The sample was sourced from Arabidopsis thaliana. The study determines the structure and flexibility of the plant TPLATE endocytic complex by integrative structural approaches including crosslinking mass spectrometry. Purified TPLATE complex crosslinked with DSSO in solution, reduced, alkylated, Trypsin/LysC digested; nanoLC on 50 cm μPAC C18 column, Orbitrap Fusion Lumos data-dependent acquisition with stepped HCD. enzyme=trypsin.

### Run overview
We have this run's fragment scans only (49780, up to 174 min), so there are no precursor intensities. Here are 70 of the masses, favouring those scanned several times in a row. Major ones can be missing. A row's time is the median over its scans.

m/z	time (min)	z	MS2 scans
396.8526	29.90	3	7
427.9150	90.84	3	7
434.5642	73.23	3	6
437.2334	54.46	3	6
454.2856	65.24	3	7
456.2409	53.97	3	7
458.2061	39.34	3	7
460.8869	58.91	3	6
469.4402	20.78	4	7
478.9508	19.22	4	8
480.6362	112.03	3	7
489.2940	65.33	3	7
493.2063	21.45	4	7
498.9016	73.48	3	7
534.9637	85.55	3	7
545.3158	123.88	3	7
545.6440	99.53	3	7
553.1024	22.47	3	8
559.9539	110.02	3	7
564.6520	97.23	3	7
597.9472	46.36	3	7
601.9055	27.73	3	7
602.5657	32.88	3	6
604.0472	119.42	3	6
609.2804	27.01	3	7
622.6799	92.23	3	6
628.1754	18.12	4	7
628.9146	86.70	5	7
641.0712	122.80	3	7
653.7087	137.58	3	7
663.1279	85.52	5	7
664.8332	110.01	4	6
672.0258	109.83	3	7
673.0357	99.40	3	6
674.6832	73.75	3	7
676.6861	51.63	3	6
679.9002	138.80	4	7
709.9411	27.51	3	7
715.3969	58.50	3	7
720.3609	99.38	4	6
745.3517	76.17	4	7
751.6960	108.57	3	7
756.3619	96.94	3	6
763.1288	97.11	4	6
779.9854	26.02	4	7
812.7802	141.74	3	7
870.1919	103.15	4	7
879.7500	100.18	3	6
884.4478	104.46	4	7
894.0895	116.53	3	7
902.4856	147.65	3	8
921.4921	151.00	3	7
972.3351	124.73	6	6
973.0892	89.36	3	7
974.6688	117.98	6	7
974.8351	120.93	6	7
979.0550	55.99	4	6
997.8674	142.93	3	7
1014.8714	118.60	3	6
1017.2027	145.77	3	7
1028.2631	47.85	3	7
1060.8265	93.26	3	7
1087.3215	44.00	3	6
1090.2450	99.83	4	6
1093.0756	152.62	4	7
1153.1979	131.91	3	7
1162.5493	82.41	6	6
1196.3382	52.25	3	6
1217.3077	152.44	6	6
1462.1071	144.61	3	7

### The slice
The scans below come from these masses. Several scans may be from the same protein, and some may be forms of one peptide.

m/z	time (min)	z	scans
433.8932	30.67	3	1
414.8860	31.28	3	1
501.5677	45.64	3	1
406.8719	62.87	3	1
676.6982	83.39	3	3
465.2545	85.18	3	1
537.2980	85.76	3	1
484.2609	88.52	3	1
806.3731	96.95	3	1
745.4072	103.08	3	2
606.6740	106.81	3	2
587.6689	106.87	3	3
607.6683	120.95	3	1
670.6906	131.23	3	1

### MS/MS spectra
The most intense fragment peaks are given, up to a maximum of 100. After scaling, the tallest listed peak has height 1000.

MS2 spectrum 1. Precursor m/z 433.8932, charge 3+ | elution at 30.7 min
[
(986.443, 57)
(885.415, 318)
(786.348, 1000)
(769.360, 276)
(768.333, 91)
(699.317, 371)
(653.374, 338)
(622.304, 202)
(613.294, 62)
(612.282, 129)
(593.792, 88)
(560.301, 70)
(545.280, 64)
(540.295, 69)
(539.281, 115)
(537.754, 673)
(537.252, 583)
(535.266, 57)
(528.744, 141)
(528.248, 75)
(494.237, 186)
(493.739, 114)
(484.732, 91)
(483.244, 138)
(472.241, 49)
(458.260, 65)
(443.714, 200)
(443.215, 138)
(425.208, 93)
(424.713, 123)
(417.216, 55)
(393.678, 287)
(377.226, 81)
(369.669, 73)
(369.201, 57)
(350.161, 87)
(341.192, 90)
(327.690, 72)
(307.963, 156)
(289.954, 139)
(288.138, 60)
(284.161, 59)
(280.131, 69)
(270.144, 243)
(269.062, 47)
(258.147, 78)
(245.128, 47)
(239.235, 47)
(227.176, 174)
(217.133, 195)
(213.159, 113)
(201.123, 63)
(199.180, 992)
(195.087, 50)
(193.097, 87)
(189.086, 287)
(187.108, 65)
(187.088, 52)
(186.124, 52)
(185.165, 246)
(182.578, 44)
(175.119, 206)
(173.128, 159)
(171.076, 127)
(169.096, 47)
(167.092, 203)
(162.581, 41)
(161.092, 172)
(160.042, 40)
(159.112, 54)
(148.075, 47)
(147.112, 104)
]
Likeliest peptide: IISTVSSENH(cam)R
Posterior probability: 0.90
From: Actin-related protein 7 (ARP7, Q8L4Y5)
Ion assignments: 175.119 y1, 369.201 y2, 483.244 y3, 612.282 y4, 699.317 y5, 350.161 y5^2, 786.348 y6, 393.678 y6^2, 885.415 y7, 443.215 y7^2, 493.739 y8^2, 537.252 y9^2, 593.792 y10^2, 227.176 b2, 768.333 y6-18, 484.732 y8-18^2, 528.248 y9-18^2, 528.744 y9-17^2, 199.180 a2, 159.112 int VS-28, 161.092 int ST-28, 169.096 int VS-18, 171.076 int ST-18, 173.128 int IS-28, 187.108 int VS, 189.086 int ST, 201.123 int IS, 537.754 y9^2 13C

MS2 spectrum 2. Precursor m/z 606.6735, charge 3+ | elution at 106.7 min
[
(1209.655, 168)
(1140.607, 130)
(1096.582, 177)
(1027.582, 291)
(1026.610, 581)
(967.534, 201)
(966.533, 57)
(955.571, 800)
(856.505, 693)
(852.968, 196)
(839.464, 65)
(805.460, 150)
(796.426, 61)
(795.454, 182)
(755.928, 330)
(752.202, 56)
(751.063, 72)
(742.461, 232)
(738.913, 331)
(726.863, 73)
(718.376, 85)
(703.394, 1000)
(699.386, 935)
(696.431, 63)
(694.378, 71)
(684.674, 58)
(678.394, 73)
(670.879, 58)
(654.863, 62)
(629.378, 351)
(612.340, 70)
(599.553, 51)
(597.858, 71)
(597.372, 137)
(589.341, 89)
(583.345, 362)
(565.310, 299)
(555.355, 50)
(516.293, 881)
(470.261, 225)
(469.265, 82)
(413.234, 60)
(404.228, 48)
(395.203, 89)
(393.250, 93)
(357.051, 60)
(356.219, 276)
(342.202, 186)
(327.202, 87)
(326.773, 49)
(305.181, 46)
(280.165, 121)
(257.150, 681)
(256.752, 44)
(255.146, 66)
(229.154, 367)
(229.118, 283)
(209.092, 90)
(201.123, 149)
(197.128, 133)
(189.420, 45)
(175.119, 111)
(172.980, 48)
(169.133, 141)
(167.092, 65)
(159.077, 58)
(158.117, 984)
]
Likeliest peptide: IDIAPVLEGAVQH(cam)IASK
Posterior probability: 0.70
From: Actin-related protein 7 (ARP7, Q8L4Y5), if the peptide is right
Ion assignments: 305.181 y3, 612.340 y5, 839.464 y7, 967.534 y9, 1096.582 y10, 1209.655 y11, 654.863 y12^2, 703.394 y13^2, 738.913 y14^2, 795.454 y15^2, 852.968 y16^2, 229.118 b2, 342.202 b3, 413.234 b4, 694.378 y13-18^2, 201.123 a2

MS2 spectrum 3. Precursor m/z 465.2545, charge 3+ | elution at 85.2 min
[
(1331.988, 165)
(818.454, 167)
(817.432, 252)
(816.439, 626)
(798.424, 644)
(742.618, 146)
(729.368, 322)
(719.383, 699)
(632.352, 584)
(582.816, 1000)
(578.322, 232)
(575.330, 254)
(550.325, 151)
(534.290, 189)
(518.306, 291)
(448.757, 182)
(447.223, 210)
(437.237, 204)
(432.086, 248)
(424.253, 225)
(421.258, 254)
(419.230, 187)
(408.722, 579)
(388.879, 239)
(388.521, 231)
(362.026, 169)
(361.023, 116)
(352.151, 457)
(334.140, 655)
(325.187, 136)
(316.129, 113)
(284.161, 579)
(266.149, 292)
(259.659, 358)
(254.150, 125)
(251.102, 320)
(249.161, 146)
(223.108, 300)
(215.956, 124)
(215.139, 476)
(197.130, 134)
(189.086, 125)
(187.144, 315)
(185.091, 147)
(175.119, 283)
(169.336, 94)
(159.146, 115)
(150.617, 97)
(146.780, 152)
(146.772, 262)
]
Likeliest peptide: ITSYLPSGGPFVR
Posterior probability: 0.99
From: Biotin carboxylase, chloroplastic (CAC2, O04983)
Ion assignments: 175.119 y1, 421.258 y3, 518.306 y4, 259.659 y4^2, 575.330 y5, 632.352 y6, 719.383 y7, 816.439 y8, 408.722 y8^2, 215.139 b2, 578.322 b5, 798.424 y8-18, 197.130 b2-18, 284.161 b3-18, 447.223 b4-18, 187.144 a2, 550.325 a5, 185.091 int PS, 189.086 int TS, 223.108 int SY-28, 251.102 int SY, 334.140 int TSY-18, 352.151 int TSY

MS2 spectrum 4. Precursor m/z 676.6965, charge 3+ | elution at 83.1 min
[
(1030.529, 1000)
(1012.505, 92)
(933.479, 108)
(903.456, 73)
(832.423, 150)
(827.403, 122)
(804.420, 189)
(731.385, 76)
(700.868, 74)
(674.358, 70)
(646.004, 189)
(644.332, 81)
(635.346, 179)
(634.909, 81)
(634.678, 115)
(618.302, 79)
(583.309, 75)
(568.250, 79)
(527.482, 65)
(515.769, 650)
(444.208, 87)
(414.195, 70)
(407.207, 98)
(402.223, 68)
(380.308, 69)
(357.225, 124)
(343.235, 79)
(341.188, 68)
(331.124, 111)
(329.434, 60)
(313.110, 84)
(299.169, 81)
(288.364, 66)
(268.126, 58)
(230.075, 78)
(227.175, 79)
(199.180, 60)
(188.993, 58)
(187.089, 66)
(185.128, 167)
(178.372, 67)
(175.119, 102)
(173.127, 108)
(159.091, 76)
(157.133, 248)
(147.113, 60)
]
Likeliest peptide: ALNDTIITGVPTTINYH(cam)K
Posterior probability: 0.90
From: Biotin carboxylase, chloroplastic (CAC2, O04983)
Ion assignments: 147.113 y1, 341.188 y2, 618.302 y4, 731.385 y5, 832.423 y6, 933.479 y7, 1030.529 y8, 515.769 y8^2, 644.332 y11^2, 700.868 y12^2, 185.128 b2, 299.169 b3, 414.195 b4, 1012.505 y8-18, 157.133 a2, 199.180 int II-28, 227.175 int II, 230.075 int ND, 331.124 int NDT, 444.208 int LNDT

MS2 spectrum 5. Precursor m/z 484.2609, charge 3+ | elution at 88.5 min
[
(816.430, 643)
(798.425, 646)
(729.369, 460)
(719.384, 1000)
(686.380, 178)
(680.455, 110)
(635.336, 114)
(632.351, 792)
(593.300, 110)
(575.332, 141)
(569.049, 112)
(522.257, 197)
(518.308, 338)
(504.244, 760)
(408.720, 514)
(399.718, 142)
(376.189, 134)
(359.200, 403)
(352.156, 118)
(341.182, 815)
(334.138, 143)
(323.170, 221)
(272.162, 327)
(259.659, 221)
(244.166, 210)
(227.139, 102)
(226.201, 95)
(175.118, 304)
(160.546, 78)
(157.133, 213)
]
Compared with scan 3, the neutral mass is about 57.02 Da heavier. Recurring here: scan 3's y1, y4, y4^2, y5, y6, y7, y8 and y8^2. Moved by the same mass: that scan's b2 to 272.162, b5 to 635.336.
Likeliest peptide: (cam)-ITSYLPSGGPFVR
Posterior probability: 0.75
From: Biotin carboxylase, chloroplastic (CAC2, O04983), if the peptide is right
Ion assignments: 175.118 y1, 518.308 y4, 259.659 y4^2, 575.332 y5, 632.351 y6, 719.384 y7, 816.430 y8, 408.720 y8^2, 272.162 b2, 522.257 b4, 635.336 b5, 798.425 y8-18, 399.718 y8-18^2, 341.182 b3-18, 504.244 b4-18, 244.166 a2

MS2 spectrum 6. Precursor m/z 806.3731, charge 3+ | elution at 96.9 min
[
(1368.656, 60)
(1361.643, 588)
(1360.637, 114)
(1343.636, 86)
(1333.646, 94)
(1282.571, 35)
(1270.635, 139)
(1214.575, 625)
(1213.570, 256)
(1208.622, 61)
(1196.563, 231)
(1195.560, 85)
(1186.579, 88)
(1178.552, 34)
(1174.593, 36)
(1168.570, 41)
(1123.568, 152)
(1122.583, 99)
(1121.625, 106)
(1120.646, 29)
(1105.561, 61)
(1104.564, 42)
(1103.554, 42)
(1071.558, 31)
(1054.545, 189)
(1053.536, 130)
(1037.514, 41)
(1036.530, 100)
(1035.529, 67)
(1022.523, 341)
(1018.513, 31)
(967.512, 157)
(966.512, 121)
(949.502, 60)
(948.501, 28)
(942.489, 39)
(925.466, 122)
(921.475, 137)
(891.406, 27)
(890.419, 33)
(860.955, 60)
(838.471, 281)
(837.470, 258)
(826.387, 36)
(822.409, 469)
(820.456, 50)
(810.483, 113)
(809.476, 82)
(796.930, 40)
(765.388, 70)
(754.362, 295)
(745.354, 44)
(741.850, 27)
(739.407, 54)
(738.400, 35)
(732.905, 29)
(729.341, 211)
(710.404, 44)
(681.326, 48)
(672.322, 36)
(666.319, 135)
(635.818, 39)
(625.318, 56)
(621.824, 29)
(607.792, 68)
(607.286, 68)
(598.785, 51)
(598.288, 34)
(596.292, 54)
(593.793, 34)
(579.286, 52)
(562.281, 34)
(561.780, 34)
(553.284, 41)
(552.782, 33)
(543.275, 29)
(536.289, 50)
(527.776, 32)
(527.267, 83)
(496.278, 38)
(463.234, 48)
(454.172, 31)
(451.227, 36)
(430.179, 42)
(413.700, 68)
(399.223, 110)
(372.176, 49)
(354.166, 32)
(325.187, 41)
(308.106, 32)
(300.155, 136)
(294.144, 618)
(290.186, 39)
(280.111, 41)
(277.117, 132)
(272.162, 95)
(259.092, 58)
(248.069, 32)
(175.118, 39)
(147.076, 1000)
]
Likeliest peptide: no peptide assigned

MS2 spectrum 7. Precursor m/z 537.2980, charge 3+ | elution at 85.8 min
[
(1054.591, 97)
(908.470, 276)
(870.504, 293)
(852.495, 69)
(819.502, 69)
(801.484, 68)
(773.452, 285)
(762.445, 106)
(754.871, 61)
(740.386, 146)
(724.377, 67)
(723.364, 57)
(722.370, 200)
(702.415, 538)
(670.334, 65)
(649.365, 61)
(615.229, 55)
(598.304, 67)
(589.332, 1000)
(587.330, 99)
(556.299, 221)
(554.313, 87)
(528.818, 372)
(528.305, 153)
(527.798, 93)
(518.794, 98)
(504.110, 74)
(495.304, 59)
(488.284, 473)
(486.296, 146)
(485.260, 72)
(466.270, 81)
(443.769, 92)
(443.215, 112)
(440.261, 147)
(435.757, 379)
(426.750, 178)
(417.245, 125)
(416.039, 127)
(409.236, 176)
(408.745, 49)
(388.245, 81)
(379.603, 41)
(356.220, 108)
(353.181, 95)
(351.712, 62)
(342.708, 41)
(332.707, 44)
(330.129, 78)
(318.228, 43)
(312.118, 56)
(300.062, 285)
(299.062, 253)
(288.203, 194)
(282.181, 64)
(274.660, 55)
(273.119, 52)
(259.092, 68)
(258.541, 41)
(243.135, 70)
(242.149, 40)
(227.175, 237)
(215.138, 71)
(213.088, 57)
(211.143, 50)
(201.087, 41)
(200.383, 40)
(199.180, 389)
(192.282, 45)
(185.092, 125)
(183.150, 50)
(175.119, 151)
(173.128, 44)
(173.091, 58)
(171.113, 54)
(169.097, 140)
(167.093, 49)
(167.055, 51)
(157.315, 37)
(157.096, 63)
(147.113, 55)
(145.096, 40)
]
Likeliest peptide: LLEEAPSPALTAELR
Posterior probability: 0.99
From: Biotin carboxylase, chloroplastic (CAC2, O04983)
Ion assignments: 175.119 y1, 288.203 y2, 417.245 y3, 488.284 y4, 589.332 y5, 702.415 y6, 351.712 y6^2, 773.452 y7, 870.504 y8, 435.757 y8^2, 1054.591 y10, 527.798 y10^2, 227.175 b2, 356.220 b3, 485.260 b4, 556.299 b5, 740.386 b7, 908.470 b9, 342.708 y6-18^2, 852.495 y8-18, 426.750 y8-18^2, 518.794 y10-18^2, 554.313 y11-18^2, 722.370 b7-18, 199.180 a2, 528.305 a5, 145.096 int TA-28, 157.096 int PS-28, 169.097 int AP, 173.091 int TA, 185.092 int PS, 201.087 int EA, 215.138 int LT, 243.135 int LE, 259.092 int EE, 282.181 int PAL, 312.118 int EEA-18, 330.129 int EEA, 353.181 int APSP, 443.215 int LEEA, 466.270 int PSPAL

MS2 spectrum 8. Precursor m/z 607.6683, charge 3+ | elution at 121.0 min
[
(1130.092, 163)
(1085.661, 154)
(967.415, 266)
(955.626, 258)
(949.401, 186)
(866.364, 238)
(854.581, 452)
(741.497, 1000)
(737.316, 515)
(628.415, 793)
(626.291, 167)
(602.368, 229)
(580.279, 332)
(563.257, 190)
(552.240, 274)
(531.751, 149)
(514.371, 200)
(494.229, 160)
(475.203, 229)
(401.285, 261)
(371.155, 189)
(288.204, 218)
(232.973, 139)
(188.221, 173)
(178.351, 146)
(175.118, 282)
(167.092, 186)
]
Likeliest peptide: H(cam)DELGQETLLNLLLR
Posterior probability: 0.35
Other possibilities: (cam)-HDELGQETLLNLLLR [0.20]; HDE(cam)LGQETLLNLLLR [0.10]; HD(cam)ELGQETLLNLLLR [0.05]
From: 26S proteasome non-ATPase regulatory subunit 3 homolog A (RPN3A, Q9LNU4) (or a close relative), if the peptide is right
Ion assignments under the best match: 175.118 y1, 288.204 y2, 401.285 y3, 514.371 y4, 628.415 y5, 741.497 y6, 854.581 y7, 955.626 y8, 552.240 b4, 737.316 b6, 866.364 b7, 967.415 b8, 949.401 b8-18, 475.203 b8-18^2, 531.751 b9-18^2, 167.092 a1

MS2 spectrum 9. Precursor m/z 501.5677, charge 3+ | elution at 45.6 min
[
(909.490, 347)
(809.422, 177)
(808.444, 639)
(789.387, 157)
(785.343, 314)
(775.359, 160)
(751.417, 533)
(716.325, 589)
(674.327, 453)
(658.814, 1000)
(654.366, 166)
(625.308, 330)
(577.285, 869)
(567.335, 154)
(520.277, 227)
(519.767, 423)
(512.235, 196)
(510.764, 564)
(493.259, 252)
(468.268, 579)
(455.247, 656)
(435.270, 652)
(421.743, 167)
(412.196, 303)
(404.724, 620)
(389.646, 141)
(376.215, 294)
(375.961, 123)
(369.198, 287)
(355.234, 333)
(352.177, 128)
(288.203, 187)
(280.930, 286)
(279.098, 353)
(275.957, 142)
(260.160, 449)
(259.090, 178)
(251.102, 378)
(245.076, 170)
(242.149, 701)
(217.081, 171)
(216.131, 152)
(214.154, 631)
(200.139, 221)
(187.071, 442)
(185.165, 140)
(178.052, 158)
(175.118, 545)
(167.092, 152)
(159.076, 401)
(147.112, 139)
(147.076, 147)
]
Likeliest peptide: ADYDETGPSVVH(cam)R
Posterior probability: 0.90
From: Actin-related protein 7 (ARP7, Q8L4Y5)
Ion assignments: 175.118 y1, 369.198 y2, 468.268 y3, 567.335 y4, 654.366 y5, 751.417 y6, 376.215 y6^2, 808.444 y7, 404.724 y7^2, 909.490 y8, 455.247 y8^2, 519.767 y9^2, 577.285 y10^2, 658.814 y11^2, 716.325 y12^2, 187.071 b2, 352.177 y2-17, 510.764 y9-18^2, 159.076 a2, 217.081 int DE-28, 245.076 int DE, 251.102 int DY-28, 279.098 int DY

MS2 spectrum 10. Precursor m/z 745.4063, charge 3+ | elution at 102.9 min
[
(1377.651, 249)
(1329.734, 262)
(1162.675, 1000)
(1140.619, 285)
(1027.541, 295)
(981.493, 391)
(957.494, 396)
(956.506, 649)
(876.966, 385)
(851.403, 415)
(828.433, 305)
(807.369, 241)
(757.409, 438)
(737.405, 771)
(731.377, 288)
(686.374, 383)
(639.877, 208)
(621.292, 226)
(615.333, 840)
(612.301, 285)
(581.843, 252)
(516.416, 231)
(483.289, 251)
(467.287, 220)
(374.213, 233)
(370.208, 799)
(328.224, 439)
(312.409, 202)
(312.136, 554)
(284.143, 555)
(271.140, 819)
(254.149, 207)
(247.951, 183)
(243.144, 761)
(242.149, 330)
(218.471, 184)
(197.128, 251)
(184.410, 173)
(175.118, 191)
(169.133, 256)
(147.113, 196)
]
Likeliest peptide: (cam)-NVVLPTGGDAIIAGAAAAPEEIK
Posterior probability: 0.70
From: H/ACA ribonucleoprotein complex subunit 4 (CBF5, Q9LD90), if the peptide is right
Ion assignments: 147.113 y1, 615.333 y5, 686.374 y6, 757.409 y7, 828.433 y8, 956.506 y10, 1027.541 y11, 1140.619 y12, 271.140 b2, 370.208 b3, 483.289 b4, 981.493 b10, 243.144 a2, 242.149 int IAG

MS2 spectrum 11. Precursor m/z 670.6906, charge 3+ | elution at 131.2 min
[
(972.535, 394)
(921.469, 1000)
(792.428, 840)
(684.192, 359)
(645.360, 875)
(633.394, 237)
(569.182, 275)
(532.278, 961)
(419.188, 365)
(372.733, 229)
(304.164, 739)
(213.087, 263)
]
Likeliest peptide: AASIGYIGVGTVEFLLDER
Posterior probability: 0.90
From: Biotin carboxylase, chloroplastic (CAC2, O04983)
Ion assignments: 304.164 y2, 419.188 y3, 532.278 y4, 645.360 y5, 792.428 y6, 921.469 y7

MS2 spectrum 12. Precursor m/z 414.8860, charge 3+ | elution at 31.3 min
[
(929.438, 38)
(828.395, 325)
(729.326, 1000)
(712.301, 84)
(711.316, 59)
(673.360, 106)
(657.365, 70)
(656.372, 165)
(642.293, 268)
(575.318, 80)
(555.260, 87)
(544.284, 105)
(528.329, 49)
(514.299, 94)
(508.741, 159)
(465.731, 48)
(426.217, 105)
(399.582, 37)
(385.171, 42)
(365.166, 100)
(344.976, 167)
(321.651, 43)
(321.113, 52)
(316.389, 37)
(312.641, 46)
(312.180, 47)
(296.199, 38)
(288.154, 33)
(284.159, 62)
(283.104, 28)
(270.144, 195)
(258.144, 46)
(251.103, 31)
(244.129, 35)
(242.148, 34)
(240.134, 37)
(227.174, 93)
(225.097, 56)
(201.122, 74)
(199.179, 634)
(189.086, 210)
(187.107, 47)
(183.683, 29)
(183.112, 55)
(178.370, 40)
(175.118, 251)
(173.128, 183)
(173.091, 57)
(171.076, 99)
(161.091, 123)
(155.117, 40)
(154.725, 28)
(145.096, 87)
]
Relative to scan 1, the neutral mass is about 57.02 Da lighter. Shared peaks include scan 1's b2 and y1. Moved by the same mass, divided by the ion's charge: scan 1's y2 to 312.180, y3 to 426.217, y4 to 555.260, y5 to 642.293, y5^2 to 321.651.
Likeliest peptide: IISTVSSENHR
Posterior probability: 0.99
From: Actin-related protein 7 (ARP7, Q8L4Y5)
Ion assignments: 175.118 y1, 312.180 y2, 426.217 y3, 555.260 y4, 642.293 y5, 321.651 y5^2, 729.326 y6, 365.166 y6^2, 828.395 y7, 929.438 y8, 508.741 y9^2, 227.174 b2, 312.641 y5-18^2, 711.316 y6-18, 712.301 y6-17, 296.199 b3-18, 199.179 a2, 161.091 int ST-28, 171.076 int ST-18, 173.128 int IS-28, 183.112 int IS-18, 187.107 int VS, 189.086 int ST, 201.122 int IS, 270.144 int STV-18, 288.154 int STV

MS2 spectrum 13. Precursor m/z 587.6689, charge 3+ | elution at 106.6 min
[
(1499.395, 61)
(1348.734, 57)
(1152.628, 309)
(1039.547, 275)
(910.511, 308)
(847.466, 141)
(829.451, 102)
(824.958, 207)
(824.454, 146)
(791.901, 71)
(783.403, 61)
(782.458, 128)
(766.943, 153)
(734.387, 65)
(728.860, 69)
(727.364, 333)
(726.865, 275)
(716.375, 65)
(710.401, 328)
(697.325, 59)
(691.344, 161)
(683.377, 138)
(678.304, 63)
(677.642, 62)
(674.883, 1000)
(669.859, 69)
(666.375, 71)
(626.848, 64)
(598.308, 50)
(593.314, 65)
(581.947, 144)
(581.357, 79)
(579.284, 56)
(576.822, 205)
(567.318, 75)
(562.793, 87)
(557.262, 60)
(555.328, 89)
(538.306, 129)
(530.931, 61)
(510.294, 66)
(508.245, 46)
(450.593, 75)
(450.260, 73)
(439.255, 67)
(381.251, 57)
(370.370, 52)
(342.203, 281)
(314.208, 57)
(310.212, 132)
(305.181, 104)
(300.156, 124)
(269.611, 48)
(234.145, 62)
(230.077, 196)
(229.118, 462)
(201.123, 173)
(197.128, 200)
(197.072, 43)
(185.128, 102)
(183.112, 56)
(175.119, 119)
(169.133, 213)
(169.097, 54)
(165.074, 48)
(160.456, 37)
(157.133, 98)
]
Likeliest peptide: IDIAPVLEGAVQHIASK
Posterior probability: 0.99
From: Actin-related protein 7 (ARP7, Q8L4Y5)
Ion assignments: 234.145 y2, 305.181 y3, 555.328 y5, 683.377 y6, 782.458 y7, 910.511 y9, 1039.547 y10, 1152.628 y11, 576.822 y11^2, 674.883 y13^2, 710.401 y14^2, 766.943 y15^2, 824.454 y16^2, 229.118 b2, 342.203 b3, 510.294 b5, 538.306 y5-17, 666.375 y13-17^2, 201.123 a2, 314.208 a3, 157.133 int IA-28, 169.097 int AP, 169.133 int PV-28, 185.128 int IA, 197.128 int PV, 300.156 int DIA, 310.212 int PVL, 381.251 int IAPV, 439.255 int PVLE, 824.958 y16^2 13C

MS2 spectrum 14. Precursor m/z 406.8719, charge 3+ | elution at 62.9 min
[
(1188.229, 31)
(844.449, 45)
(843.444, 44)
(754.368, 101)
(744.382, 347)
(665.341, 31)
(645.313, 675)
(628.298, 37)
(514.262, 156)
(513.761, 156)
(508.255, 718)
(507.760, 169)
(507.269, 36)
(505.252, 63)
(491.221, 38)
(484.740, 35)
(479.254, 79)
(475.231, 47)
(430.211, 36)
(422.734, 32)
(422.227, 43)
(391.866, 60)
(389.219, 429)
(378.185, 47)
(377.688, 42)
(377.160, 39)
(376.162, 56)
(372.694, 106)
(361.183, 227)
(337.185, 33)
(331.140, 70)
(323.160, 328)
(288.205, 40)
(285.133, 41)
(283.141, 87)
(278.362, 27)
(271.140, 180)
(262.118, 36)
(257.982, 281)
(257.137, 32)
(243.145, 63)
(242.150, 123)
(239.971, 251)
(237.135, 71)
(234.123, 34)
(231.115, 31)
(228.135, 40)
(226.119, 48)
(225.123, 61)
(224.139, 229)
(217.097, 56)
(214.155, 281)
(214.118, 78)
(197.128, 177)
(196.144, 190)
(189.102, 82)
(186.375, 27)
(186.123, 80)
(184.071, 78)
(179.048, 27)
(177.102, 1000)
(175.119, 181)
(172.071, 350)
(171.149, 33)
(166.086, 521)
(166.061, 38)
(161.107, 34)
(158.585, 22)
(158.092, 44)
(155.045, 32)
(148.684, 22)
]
Likeliest peptide: (cam)-FGNVVHFGER
Posterior probability: 0.85
From: Biotin carboxylase, chloroplastic (CAC2, O04983)
Ion assignments: 175.119 y1, 361.183 y3, 508.255 y4, 645.313 y5, 323.160 y5^2, 744.382 y6, 372.694 y6^2, 843.444 y7, 422.227 y7^2, 479.254 y8^2, 507.760 y9^2, 262.118 b2, 376.162 b3, 475.231 b4, 158.092 y1-17, 491.221 y4-17, 177.102 a1, 234.123 a2, 172.071 int GN, 186.123 int NV-28, 214.118 int NV, 237.135 int VH, 271.140 int GNV, 285.133 int HF, 844.449 y7 13C

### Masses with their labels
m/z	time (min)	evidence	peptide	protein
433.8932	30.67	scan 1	IISTVSSENH(cam)R	ARP7
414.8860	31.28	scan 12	IISTVSSENHR	ARP7
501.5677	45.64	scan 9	ADYDETGPSVVH(cam)R	ARP7
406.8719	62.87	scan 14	(cam)-FGNVVHFGER	CAC2
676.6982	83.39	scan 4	ALNDTIITGVPTTINYH(cam)K	CAC2
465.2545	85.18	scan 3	ITSYLPSGGPFVR	CAC2
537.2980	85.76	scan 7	LLEEAPSPALTAELR	CAC2
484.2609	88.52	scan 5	(cam)-ITSYLPSGGPFVR (uncertain)	CAC2, if the peptide is right
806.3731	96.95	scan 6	unknown	-
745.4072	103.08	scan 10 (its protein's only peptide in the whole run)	(cam)-NVVLPTGGDAIIAGAAAAPEEIK (uncertain)	CBF5, if the peptide is right (rests on one peptide)
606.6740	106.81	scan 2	IDIAPVLEGAVQH(cam)IASK (uncertain)	ARP7, if the peptide is right
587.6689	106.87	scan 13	IDIAPVLEGAVQHIASK	ARP7
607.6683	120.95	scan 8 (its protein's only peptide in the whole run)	H(cam)DELGQETLLNLLLR (only a guess)	RPN3A (or a close relative), if the peptide is right (rests on one peptide)
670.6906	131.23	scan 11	AASIGYIGVGTVEFLLDER	CAC2

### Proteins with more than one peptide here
- Scans 1, 9, 12 and 13: 3 peptides of Actin-related protein 7 (ARP7, Q8L4Y5). These scans cover residues 148-164, 264-274 and 348-360 of its 363 residues. Scan 2 may belong here too.
- Scans 3, 4, 7, 11 and 14: 5 peptides of Biotin carboxylase, chloroplastic (CAC2, O04983). These scans cover residues 290-299, 310-324, 335-353, 427-439 and 478-495 of its 537 residues. Scan 5 may belong here too.